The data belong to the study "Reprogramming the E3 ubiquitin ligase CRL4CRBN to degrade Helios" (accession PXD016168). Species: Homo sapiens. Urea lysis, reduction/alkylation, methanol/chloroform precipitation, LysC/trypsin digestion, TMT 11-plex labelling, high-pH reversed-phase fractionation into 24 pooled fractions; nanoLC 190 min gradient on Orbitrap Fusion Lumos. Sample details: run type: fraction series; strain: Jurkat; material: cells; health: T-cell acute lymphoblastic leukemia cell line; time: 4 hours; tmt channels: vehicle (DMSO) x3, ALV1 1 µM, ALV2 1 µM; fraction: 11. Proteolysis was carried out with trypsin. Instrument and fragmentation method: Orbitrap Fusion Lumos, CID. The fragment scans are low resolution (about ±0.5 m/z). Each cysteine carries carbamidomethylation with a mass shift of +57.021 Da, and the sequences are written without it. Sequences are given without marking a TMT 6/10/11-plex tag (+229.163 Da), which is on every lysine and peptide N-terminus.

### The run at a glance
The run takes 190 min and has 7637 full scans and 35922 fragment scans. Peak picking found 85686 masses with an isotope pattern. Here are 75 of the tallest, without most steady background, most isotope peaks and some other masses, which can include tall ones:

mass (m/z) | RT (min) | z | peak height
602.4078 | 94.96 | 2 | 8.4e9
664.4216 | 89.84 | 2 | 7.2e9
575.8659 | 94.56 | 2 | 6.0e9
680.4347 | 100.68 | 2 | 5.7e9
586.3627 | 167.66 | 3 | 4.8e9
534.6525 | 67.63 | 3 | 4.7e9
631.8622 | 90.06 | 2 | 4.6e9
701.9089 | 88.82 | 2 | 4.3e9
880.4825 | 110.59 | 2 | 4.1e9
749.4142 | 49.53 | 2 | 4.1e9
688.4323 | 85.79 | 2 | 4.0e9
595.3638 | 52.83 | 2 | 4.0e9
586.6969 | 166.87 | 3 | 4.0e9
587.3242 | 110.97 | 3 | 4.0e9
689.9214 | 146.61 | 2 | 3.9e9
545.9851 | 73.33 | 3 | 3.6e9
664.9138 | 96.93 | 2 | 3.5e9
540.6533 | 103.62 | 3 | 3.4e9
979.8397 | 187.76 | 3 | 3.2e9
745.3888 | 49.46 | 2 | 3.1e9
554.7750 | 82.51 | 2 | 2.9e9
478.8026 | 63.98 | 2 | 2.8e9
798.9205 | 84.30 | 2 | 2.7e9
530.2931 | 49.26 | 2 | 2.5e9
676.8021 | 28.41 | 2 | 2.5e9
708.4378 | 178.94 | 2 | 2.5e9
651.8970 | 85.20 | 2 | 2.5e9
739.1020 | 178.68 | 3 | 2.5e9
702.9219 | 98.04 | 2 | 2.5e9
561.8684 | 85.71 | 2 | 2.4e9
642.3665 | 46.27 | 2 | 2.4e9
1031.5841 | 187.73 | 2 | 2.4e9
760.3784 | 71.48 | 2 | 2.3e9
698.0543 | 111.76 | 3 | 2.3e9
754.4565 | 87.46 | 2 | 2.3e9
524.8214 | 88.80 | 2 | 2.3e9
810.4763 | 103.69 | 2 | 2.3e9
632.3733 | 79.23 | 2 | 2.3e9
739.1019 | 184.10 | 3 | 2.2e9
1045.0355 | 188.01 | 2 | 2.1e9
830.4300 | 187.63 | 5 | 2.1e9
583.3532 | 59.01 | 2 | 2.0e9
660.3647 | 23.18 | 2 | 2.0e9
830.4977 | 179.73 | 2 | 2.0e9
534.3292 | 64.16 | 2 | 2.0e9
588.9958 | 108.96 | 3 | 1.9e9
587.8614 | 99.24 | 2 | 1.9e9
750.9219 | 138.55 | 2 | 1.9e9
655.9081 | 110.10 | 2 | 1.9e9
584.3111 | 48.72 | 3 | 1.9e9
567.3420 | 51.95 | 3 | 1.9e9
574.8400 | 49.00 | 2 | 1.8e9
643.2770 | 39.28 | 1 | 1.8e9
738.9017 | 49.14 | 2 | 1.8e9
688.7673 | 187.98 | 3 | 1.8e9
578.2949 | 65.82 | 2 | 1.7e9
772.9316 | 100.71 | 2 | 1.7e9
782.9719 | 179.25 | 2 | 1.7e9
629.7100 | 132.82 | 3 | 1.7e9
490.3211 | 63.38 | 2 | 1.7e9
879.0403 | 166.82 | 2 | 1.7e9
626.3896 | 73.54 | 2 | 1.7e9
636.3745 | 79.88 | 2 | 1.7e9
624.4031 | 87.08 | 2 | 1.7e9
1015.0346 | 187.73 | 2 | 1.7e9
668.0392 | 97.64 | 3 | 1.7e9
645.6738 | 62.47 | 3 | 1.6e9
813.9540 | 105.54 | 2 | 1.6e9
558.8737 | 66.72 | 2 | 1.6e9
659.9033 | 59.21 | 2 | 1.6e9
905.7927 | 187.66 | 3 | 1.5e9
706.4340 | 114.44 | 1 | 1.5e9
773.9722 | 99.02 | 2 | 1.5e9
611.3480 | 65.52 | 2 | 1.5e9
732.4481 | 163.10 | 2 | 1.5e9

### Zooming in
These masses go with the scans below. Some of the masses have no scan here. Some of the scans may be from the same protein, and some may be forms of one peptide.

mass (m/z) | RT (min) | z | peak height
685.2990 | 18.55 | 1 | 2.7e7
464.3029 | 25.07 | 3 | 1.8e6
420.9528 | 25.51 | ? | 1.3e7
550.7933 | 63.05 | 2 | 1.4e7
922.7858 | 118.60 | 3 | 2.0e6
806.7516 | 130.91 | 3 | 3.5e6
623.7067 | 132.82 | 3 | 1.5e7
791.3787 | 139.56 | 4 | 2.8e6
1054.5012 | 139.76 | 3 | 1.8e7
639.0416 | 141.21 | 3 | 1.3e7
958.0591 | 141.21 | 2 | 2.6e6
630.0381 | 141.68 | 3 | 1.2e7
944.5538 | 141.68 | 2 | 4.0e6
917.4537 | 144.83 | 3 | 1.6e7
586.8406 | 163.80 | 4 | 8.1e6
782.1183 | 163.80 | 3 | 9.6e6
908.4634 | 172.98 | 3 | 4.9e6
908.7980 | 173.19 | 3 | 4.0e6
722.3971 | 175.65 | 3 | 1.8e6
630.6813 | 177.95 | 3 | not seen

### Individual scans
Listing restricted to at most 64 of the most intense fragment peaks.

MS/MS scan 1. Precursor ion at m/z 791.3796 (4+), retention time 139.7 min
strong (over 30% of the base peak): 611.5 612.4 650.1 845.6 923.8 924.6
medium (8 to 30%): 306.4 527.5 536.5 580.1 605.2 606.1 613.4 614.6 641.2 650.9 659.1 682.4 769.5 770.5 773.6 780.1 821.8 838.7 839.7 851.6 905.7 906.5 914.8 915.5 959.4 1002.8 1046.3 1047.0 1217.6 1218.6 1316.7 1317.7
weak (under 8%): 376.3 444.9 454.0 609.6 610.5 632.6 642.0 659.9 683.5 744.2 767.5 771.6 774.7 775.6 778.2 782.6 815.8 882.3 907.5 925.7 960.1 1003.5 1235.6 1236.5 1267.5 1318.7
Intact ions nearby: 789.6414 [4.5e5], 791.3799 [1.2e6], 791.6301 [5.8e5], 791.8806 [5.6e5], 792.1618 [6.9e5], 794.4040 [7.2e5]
First choice: DNFGSSSFSSAPYVSNDGLGSSSAPPLER at M+1 (strong)
Protein: Cyclin-dependent kinase 13 (CDK13, Q14004)
Fragment annotation:
306.4 y(5)++
536.5 b(8)++
611.5 y(5)
612.4 y(5) iso1
682.4 y(6)
683.5 y(6) iso1
744.2 y(15)++
769.5 y(7)
838.7 b(14)++
906.5 b(7)-H2O
923.8 y(18)++
959.4 y(19)++
1002.8 y(20)++
1046.3 y(21)++
1217.6 a(10)
1316.7 b(11)

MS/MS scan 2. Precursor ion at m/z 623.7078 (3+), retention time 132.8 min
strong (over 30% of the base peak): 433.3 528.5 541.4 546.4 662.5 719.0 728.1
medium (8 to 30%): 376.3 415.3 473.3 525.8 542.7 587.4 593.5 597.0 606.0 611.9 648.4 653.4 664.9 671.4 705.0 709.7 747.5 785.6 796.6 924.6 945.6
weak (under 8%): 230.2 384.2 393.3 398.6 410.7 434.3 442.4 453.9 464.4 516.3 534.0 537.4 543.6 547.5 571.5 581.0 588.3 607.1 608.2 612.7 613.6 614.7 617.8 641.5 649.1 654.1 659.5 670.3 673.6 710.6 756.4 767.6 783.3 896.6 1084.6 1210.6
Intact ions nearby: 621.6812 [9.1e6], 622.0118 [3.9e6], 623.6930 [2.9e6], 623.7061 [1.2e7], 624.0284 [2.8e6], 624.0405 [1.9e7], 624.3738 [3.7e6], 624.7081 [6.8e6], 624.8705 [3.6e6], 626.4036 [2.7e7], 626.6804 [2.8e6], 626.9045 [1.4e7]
First choice: LVVPASQCGS[Dehydrated]LIGK (strong)
Protein: Poly(rC)-binding protein 2 (PCBP2, Q15366) (or a close relative)
Fragment annotation:
376.3 y(1)
393.3 y(6)++
415.3 y(2)-H2O
433.3 y(2)
434.3 y(2) iso1
442.4 b(2)
453.9 b(7)-H2O++
473.3 y(7)++
528.5 y(3)-H2O or y(8)-H2O++
534.0 b(8)-H2O++
537.4 y(8)++
541.4 b(3)
542.7 b(8)++
546.4 y(3)
547.5 y(3) iso1
571.5 b(9)++
581.0 y(9)++
597.0 b(10)-H2O++
606.0 b(10)++
641.5 y(4)-H2O
653.4 b(11)-H2O++
659.5 y(4)
662.5 b(11)++
664.9 y(11)++
709.7 b(5)
719.0 b(12)++
747.5 b(13)++
767.6 y(6)-H2O
785.6 y(6)
796.6 b(6)
924.6 b(7)
945.6 y(7)
1084.6 b(8)
1210.6 b(10)

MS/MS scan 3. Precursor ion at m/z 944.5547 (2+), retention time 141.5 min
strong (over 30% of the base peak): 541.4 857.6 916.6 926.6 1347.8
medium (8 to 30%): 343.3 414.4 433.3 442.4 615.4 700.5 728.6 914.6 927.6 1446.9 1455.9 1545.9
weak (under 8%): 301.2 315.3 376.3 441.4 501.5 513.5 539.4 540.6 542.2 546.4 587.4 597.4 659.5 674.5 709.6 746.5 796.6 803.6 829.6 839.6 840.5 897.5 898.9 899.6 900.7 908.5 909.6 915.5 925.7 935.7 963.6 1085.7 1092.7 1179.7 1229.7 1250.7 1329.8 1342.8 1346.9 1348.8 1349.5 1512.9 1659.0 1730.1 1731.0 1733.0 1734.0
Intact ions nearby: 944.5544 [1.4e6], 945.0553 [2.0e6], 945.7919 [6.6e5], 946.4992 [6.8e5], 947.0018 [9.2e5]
Compared with scan 2, this peptide measures about 18.99 Da heavier. Recurring here: that scan's b(2), b(3), b(5), b(6), y(1), y(2), y(3) and y(4). Shifted by that mass, divided by the ion's charge: scan 2's b(10) to 1229.7, y(11)++ to 674.5.
First choice: LVVPASQ[Deamidated]CGSLIGK (very strong)
Protein: Poly(rC)-binding protein 2 (PCBP2, Q15366) (or a close relative)
Fragment annotation:
315.3 a(1)
343.3 b(1)
376.3 y(1)
414.4 a(2)
433.3 y(2)
442.4 b(2)
513.5 a(3)
541.4 b(3)
546.4 y(3)
659.5 y(4)
674.5 y(11)++
709.6 b(5)
728.6 y(5)-H2O
746.5 y(5)
796.6 b(6)
803.6 y(6)
908.5 b(7)-NH3
925.7 b(7)
935.7 precursor-H2O++
963.6 y(7)
1085.7 b(8)
1092.7 y(8)
1179.7 y(9)
1229.7 b(10)
1250.7 y(10)
1329.8 y(11)-H2O
1342.8 b(11)
1347.8 y(11)
1348.8 y(11) iso1
1446.9 y(12)
1455.9 b(12)
1512.9 b(13)
1545.9 y(13)

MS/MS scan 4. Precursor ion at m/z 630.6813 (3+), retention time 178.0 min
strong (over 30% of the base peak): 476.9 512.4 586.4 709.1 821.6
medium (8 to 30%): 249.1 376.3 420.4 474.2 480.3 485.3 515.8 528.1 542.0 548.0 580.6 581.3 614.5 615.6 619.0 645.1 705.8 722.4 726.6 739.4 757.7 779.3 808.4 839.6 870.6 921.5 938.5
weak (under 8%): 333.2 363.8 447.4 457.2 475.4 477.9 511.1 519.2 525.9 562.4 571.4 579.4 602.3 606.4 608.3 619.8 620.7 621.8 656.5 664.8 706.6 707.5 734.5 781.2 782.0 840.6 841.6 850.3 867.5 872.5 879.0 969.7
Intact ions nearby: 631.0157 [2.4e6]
First choice: AALLQLLAQHQPQDD (very strong)
Protein: Cyclin-dependent kinase 13 (CDK13, Q14004)
Fragment annotation:
249.1 y(2)
420.4 b(6)++
457.2 y(4)-NH3
474.2 y(4)
475.4 y(4) iso1
476.9 b(7)++
485.3 b(3)
512.4 b(8)++
602.3 y(5)
645.1 b(10)++
709.1 b(11)++
722.4 y(6)-NH3
726.6 b(5)
739.4 y(6)
757.7 b(12)++
821.6 b(13)++ or b(6)-H2O
839.6 b(6)
840.6 b(6) iso1
867.5 y(7)
879.0 b(14)++
921.5 y(8)-NH3
938.5 y(8)

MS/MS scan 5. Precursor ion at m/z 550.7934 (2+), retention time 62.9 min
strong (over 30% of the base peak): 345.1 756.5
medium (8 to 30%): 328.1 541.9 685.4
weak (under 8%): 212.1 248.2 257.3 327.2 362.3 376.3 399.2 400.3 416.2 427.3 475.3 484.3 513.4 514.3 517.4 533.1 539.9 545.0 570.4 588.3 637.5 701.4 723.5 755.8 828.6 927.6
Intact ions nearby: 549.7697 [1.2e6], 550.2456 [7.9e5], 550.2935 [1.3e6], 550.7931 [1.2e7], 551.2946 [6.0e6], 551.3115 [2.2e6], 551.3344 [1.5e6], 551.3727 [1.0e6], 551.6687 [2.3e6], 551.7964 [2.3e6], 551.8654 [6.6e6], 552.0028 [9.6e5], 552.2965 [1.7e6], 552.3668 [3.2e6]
First choice: GLLGDAPND (very strong)
Protein: Cleavage stimulation factor subunit 2 (CSTF2, P33240) (or a close relative)
Fragment annotation:
248.2 y(2)
328.1 y(3)-NH3
345.1 y(3)
400.3 b(2)
416.2 y(4)
513.4 b(3)
514.3 b(3) iso1
541.9 precursor-H2O++
588.3 y(6)
685.4 b(5)
701.4 y(7)
756.5 b(6)

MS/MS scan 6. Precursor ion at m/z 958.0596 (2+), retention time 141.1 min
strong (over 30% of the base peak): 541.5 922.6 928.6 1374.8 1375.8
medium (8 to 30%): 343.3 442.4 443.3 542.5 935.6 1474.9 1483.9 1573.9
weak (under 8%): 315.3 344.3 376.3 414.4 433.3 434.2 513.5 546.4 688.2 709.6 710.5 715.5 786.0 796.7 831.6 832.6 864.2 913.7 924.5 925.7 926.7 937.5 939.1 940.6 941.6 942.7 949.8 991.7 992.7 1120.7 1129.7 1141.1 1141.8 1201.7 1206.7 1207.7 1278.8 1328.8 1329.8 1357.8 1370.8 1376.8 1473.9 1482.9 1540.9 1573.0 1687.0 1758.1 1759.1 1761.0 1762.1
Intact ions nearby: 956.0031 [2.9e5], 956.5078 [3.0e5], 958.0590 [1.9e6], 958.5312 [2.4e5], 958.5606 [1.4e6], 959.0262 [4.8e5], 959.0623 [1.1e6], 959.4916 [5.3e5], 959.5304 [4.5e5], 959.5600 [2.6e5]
Against scan 3, the neutral mass is about 27.01 Da heavier. The peaks in common include that scan's b(1), b(2), b(3), b(5), b(6), y(1), y(2) and y(3). Shifted by that mass: scan 3's b(12) to 1482.9, y(9) to 1206.7, y(11) to 1374.8, y(12) to 1473.9, y(13) to 1573.0.
First choice: LVVPASQCGS[Formyl]LIGK (strong)
Protein: Poly(rC)-binding protein 2 (PCBP2, Q15366) (or a close relative)
Fragment annotation:
315.3 a(1)
343.3 b(1)
376.3 y(1)
414.4 a(2)
433.3 y(2)
434.2 y(2) iso1
442.4 b(2)
443.3 b(2) iso1
513.5 a(3)
541.5 b(3)
542.5 b(3) iso1
546.4 y(3)
709.6 b(5)
796.7 b(6)
831.6 y(6)
832.6 y(6) iso1
924.5 b(7)
991.7 y(7)
1141.8 b(9)
1206.7 y(9)
1357.8 y(11)-NH3
1374.8 y(11)
1473.9 y(12)
1482.9 b(12)
1573.0 y(13)

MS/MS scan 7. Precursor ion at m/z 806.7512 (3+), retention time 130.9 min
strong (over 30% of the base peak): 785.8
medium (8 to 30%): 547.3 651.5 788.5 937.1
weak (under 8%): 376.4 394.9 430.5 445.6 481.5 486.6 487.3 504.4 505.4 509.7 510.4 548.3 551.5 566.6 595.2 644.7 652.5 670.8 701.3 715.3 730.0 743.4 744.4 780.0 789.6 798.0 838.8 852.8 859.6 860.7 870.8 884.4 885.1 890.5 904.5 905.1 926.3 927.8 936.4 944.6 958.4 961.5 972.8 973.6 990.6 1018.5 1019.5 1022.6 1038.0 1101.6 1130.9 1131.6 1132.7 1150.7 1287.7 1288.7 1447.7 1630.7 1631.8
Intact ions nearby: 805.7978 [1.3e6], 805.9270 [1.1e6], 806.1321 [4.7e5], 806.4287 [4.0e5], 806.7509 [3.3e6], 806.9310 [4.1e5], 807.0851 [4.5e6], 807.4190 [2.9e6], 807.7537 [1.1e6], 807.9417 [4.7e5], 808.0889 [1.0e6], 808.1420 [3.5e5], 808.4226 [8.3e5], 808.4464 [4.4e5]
First choice: DSDPVM[Oxidation]AGIGEEIAHFQK (very strong)
Protein: Nuclear pore complex protein Nup214 (NUP214, P35658)
Fragment annotation:
376.4 y(1)
394.9 y(4)++
504.4 y(2)
505.4 y(2) iso1
547.3 b(3)
548.3 b(3) iso1
644.7 y(9)++
651.5 y(3)
652.5 y(3) iso1
743.4 b(5)
744.4 b(5) iso1
788.5 y(4)
789.6 y(4) iso1
859.6 y(5)
860.7 y(5) iso1
936.4 y(15)++
961.5 b(7)
1018.5 b(8)
1019.5 b(8) iso1
1131.6 b(9)
1132.7 b(9) iso1
1287.7 y(9)

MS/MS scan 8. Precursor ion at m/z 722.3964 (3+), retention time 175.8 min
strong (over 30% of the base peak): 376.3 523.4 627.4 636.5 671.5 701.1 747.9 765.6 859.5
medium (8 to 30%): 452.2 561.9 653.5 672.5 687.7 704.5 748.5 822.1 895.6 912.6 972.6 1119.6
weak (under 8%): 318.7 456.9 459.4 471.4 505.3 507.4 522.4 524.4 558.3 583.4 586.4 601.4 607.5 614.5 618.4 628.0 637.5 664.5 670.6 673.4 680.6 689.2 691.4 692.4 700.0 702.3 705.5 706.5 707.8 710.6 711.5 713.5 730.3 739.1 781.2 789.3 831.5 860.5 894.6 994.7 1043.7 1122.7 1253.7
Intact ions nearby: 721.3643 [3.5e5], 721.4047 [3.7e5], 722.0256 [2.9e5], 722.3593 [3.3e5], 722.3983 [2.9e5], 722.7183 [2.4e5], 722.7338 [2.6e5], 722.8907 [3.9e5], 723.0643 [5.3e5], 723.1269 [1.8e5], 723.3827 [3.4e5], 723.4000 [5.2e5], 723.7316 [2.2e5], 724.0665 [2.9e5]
First choice: AVASLPPEQMFELM[Oxidation]K (very strong)
Protein: Cleavage stimulation factor subunit 2 (CSTF2, P33240) (or a close relative)
Fragment annotation:
376.3 y(1)
456.9 y(5)++
471.4 b(3)
505.3 y(2)-H2O
522.4 y(6)++
523.4 y(2)
524.4 y(2) iso1
561.9 b(9)++
586.4 y(7)++
627.4 b(10)++
636.5 y(3)
637.5 y(3) iso1
653.5 b(5)-H2O
671.5 b(5)
672.5 b(5) iso1
701.1 b(11)++
747.9 y(10)++
765.6 y(4)
822.1 b(13)++
894.6 y(5)-H2O
895.6 b(14)++ or y(5)-NH3
912.6 y(5)
994.7 b(8)
1043.7 y(6)
1122.7 b(9)
1253.7 b(10)

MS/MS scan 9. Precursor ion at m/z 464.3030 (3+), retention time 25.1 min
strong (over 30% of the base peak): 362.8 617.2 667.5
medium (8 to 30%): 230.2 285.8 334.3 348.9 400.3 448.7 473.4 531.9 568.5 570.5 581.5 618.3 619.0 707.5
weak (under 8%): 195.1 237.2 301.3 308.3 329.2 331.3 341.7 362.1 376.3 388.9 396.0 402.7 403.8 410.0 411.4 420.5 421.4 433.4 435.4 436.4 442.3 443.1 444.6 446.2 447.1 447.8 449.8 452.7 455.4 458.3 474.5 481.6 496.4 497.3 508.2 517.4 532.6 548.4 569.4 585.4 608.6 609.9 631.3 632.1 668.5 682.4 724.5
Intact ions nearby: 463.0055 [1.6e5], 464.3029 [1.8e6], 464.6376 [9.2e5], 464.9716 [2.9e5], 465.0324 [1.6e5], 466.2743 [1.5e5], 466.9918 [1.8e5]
First choice: VAPARPPPK (very strong)
Protein: Neurabin-2 (PPP1R9B, Q96SB3)
Fragment annotation:
237.2 y(2)++
285.8 y(3)++
301.3 a(1)
329.2 b(1)
334.3 y(4)++
362.8 b(5)++
376.3 y(1)
400.3 b(2)
455.4 y(2)-H2O
473.4 y(2)
474.5 y(2) iso1
496.4 y(7)++
531.9 y(8)++
568.5 b(4)
569.4 b(4) iso1
570.5 y(3)
667.5 y(4)
668.5 y(4) iso1
707.5 b(5)-NH3
724.5 b(5)

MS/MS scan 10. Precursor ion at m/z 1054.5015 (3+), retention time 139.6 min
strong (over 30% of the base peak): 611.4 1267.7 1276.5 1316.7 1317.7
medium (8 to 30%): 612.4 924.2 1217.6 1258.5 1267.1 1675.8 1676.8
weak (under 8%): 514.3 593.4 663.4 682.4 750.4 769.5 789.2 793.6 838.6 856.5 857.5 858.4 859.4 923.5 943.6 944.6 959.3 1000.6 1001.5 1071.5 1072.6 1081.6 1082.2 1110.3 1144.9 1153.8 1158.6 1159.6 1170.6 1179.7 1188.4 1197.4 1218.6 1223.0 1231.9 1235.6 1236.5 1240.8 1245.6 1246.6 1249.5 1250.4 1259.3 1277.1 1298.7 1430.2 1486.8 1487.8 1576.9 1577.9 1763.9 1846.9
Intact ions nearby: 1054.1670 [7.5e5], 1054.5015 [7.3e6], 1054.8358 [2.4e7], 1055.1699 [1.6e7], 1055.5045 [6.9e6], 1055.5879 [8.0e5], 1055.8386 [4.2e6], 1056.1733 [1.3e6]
First choice: DNFGSSSFSSAPYVSNDGLGSSSAPPLER (very strong)
Protein: Cyclin-dependent kinase 13 (CDK13, Q14004)
Fragment annotation:
514.3 y(4)
593.4 y(5)-H2O
611.4 y(5)
612.4 y(5) iso1
663.4 b(4)
682.4 y(6)
750.4 b(5)
769.5 y(7)
793.6 y(16)++
856.5 y(8)
857.5 y(8) iso1
923.5 y(18)++
943.6 y(9)
1000.6 y(10)
1001.5 y(10) iso1
1071.5 b(8)
1081.6 b(19)++
1158.6 b(9)
1159.6 b(9) iso1
1170.6 y(12)
1217.6 a(10)
1240.8 b(23)++
1245.6 b(10)
1246.6 b(10) iso1
1267.1 b(24)-H2O++
1276.5 b(24)++
1298.7 b(11)-H2O
1316.7 b(11)
1317.7 b(11) iso1
1486.8 y(15)
1487.8 y(15) iso1
1576.9 b(13)
1577.9 b(13) iso1
1675.8 b(14)
1676.8 b(14) iso1

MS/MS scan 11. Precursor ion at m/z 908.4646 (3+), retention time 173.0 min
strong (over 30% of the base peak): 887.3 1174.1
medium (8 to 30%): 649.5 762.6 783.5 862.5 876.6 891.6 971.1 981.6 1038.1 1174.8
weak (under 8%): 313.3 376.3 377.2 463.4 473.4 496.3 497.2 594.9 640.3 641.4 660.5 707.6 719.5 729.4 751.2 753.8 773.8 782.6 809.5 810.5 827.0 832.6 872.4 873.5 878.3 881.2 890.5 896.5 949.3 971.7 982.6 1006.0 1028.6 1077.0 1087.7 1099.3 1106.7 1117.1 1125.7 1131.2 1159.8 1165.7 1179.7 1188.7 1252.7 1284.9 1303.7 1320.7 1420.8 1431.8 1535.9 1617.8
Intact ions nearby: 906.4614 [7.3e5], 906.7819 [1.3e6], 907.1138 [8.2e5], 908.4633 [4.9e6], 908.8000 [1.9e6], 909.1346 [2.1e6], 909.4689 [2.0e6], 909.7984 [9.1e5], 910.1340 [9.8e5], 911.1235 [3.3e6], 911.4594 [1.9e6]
First choice: M[Oxidation]PPPDLPLWQDCHELWSK (very strong)
Protein: Cyclin-dependent kinase 13 (CDK13, Q14004)
Fragment annotation:
376.3 y(1)
377.2 b(1)
463.4 y(2)
594.9 y(7)++
649.5 y(3)
762.6 y(4)
783.5 b(5)
809.5 y(10)++
873.5 y(5)-H2O
891.6 y(5)
896.5 b(6)
971.1 y(13)++
981.6 b(14)++
1038.1 b(15)++
1077.0 y(15)++
1106.7 b(8)
1125.7 y(16)++
1131.2 b(16)++
1174.1 y(17)++
1174.8 b(17)++
1188.7 y(7)
1303.7 y(8)
1420.8 b(10)
1431.8 y(9)
1535.9 b(11)
1617.8 y(10)

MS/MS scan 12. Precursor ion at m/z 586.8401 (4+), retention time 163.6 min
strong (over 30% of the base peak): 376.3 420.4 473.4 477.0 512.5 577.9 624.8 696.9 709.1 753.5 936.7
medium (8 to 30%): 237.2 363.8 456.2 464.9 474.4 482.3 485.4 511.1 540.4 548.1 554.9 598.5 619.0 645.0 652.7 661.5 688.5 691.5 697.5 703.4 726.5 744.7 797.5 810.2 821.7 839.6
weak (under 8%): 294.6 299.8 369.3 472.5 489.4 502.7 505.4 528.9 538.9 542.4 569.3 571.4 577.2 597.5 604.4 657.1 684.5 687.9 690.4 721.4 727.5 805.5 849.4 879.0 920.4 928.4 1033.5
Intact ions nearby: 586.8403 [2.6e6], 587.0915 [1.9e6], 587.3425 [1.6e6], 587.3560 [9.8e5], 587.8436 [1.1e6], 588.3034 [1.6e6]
Against scan 4, this peptide measures about 454.31 Da heavier. Shared peaks include that scan's b(5), b(6), b(6)++, b(7)++, b(8)++, b(10)++, b(11)++ and b(14)++. Moved by the same mass: that scan's y(2) to 703.4 (y(4) here).
First choice: AALLQLLAQHQPQDDPK (very strong)
Protein: Cyclin-dependent kinase 13 (CDK13, Q14004)
Fragment annotation:
237.2 y(2)++
363.8 b(5)++
376.3 y(1)
420.4 b(6)++
464.9 y(6)++ or y(10)+++
473.4 y(2)
474.4 y(2) iso1
477.0 b(7)++
485.4 b(3)
512.5 b(8)++
528.9 y(7)++
540.4 y(12)+++
571.4 y(3)-NH3
597.5 y(8)++
598.5 b(4)
645.0 b(10)++
661.5 y(9)++
696.9 y(10)++
703.4 y(4)
709.1 b(11)++
726.5 b(5)
727.5 b(5) iso1
753.5 y(11)++
810.2 y(12)++
821.7 b(13)++ or b(6)-H2O
839.6 b(6)
879.0 b(14)++
936.7 b(15)++

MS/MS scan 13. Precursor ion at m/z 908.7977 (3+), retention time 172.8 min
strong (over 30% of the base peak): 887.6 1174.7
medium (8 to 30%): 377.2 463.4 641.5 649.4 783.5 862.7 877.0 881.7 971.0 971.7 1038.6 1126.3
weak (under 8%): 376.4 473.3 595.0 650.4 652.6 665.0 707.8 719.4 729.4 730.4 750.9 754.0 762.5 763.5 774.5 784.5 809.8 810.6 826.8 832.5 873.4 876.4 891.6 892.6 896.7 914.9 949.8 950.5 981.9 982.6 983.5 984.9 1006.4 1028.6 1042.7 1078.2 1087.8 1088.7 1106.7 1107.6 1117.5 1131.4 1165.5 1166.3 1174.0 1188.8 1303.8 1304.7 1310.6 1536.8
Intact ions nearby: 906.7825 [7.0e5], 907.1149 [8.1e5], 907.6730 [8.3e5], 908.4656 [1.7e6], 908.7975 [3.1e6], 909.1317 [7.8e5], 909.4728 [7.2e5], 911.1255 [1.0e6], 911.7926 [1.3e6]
First choice: M[Oxidation]PPPDLPLWQDCHELWSK at M+1 (moderate) or M[Oxidation]PPPDLPLWQ[Deamidated]DCHELWSK (very weak)
Protein: Cyclin-dependent kinase 13 (CDK13, Q14004)
Fragment annotation (first sequence):
376.4 y(1)
377.2 b(1)
463.4 y(2)
649.4 y(3)
762.5 y(4)
763.5 y(4) iso1
783.5 b(5)
784.5 b(5) iso1
891.6 y(5)
892.6 y(5) iso1
896.7 b(6)
971.0 y(13)++
1088.7 b(8)-H2O
1106.7 b(8)
1107.6 b(8) iso1
1188.8 y(7)
1303.8 y(8)
1304.7 y(8) iso1

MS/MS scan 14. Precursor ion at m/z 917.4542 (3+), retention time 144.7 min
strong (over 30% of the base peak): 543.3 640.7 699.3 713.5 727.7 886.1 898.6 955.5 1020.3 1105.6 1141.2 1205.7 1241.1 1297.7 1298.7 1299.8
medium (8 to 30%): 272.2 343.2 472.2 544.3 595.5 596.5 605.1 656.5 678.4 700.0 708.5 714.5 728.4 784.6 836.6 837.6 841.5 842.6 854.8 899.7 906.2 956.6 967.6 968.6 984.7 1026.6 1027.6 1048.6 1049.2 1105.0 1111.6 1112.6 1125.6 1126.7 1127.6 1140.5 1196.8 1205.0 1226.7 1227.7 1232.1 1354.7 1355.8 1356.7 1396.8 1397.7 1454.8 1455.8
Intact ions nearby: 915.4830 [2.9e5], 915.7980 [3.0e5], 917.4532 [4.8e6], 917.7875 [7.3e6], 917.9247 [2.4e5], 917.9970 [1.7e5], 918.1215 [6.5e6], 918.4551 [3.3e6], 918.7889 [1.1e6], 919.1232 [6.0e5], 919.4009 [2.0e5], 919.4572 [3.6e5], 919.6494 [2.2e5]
First choice: SMFLQMGTTAGPSGEAGGGAGLAEAPR (very strong)
Protein: Neurabin-2 (PPP1R9B, Q96SB3)
Fragment annotation:
272.2 y(2) or y(5)++
343.2 y(3)
472.2 y(4)
543.3 y(5)
544.3 y(5) iso1
595.5 b(3)
656.5 y(6)
699.3 y(16)++
708.5 b(4)
713.5 y(7)
714.5 y(7) iso1
727.7 y(17)++
784.6 y(8)
836.6 b(5)
841.5 y(9)
898.6 y(10) or b(16)++
955.5 y(11)
967.6 b(6)
1026.6 y(12)
1125.6 b(8)
1205.0 b(24)++
1226.7 b(9)
1297.7 b(10)
1354.7 b(11)
1396.8 y(16)

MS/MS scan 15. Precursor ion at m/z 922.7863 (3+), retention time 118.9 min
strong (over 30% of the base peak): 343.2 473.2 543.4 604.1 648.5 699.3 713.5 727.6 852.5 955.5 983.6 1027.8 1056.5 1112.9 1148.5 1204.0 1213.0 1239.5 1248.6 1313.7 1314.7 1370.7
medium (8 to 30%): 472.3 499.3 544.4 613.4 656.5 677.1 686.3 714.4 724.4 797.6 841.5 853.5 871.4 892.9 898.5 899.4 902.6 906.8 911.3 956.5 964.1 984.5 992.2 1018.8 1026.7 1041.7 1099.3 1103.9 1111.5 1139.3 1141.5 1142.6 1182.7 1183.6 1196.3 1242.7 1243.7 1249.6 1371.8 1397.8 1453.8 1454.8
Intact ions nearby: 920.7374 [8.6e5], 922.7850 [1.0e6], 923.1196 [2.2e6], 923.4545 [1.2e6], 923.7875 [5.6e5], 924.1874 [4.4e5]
Against scan 14, the neutral mass is about 16.00 Da heavier. The peaks in common include that scan's y(5), y(6), y(7), y(9), y(11), y(12), y(16)++ and y(17)++. Moved by the same mass: scan 14's b(4) to 724.4, b(5) to 852.5, b(6) to 983.6, b(8) to 1141.5, b(9) to 1242.7.
First choice: SM[Oxidation]FLQMGTTAGPSGEAGGGAGLAEAPR (very strong)
Protein: Neurabin-2 (PPP1R9B, Q96SB3)
Fragment annotation:
343.2 y(3)
472.3 y(4)
543.4 y(5)
544.4 y(5) iso1
656.5 y(6)
699.3 y(16)++
713.5 y(7)
714.4 y(7) iso1
724.4 b(4)
727.6 y(17)++
797.6 b(14)-H2O++
841.5 y(9)
852.5 b(5)
853.5 b(5) iso1
892.9 y(21)++
898.5 y(10)
906.8 b(16)++
955.5 y(11)
956.5 y(11) iso1
983.6 b(6)
984.5 b(6) iso1
992.2 b(19)++
1018.8 b(20)-H2O++
1026.7 y(12)
1027.8 b(20)++
1112.9 b(22)++
1139.3 b(23)-H2O++
1141.5 b(8)
1148.5 b(23)++
1213.0 b(24)++
1242.7 b(9)
1313.7 b(10)
1370.7 b(11)
1371.8 b(11) iso1
1453.8 y(17)
1454.8 y(17) iso1

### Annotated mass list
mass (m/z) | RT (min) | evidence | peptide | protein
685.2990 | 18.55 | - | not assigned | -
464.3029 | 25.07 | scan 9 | VAPARPPPK | PPP1R9B
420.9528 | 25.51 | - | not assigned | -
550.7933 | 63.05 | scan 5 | GLLGDAPND | CSTF2 (or a close relative)
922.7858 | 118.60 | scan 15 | SM[Oxidation]FLQMGTTAGPSGEAGGGAGLAEAPR | PPP1R9B
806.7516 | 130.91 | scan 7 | DSDPVM[Oxidation]AGIGEEIAHFQK | NUP214
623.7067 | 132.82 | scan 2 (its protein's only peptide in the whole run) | LVVPASQCGS[Dehydrated]LIGK | PCBP2 (or a close relative) (rests on one peptide)
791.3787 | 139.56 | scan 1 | DNFGSSSFSSAPYVSNDGLGSSSAPPLER at M+1 | CDK13
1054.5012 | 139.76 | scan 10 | DNFGSSSFSSAPYVSNDGLGSSSAPPLER | CDK13
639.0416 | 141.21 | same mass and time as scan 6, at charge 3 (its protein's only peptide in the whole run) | LVVPASQCGS[Formyl]LIGK | PCBP2 (or a close relative) (rests on one peptide)
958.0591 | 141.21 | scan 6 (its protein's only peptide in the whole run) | LVVPASQCGS[Formyl]LIGK | PCBP2 (or a close relative) (rests on one peptide)
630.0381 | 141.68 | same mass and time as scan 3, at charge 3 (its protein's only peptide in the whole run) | LVVPASQ[Deamidated]CGSLIGK | PCBP2 (or a close relative) (rests on one peptide)
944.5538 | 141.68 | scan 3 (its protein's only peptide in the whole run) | LVVPASQ[Deamidated]CGSLIGK | PCBP2 (or a close relative) (rests on one peptide)
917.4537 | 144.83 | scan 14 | SMFLQMGTTAGPSGEAGGGAGLAEAPR | PPP1R9B
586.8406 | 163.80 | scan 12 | AALLQLLAQHQPQDDPK | CDK13
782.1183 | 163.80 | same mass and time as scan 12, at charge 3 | AALLQLLAQHQPQDDPK | CDK13
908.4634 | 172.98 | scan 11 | M[Oxidation]PPPDLPLWQDCHELWSK | CDK13
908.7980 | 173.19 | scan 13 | M[Oxidation]PPPDLPLWQDCHELWSK at M+1 (uncertain) | CDK13
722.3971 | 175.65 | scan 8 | AVASLPPEQMFELM[Oxidation]K | CSTF2 (or a close relative)
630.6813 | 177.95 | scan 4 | AALLQLLAQHQPQDD | CDK13

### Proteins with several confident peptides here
- Scans 1, 4, 10, 11, 12 and 13: 4 peptides of Cyclin-dependent kinase 13 (CDK13, Q14004). These scans cover residues 1006-1023, 1300-1316 and 1337-1365 of its 1512 residues.
- Scans 5 and 8: 2 peptides of Cleavage stimulation factor subunit 2 (CSTF2, P33240). These scans cover residues 131-145 and 320-328 of its 577 residues. Each could also come from a close relative.
- Scans 9, 14 and 15: 2 peptides of Neurabin-2 (PPP1R9B, Q96SB3). These scans cover residues 59-85 and 283-291 of its 817 residues.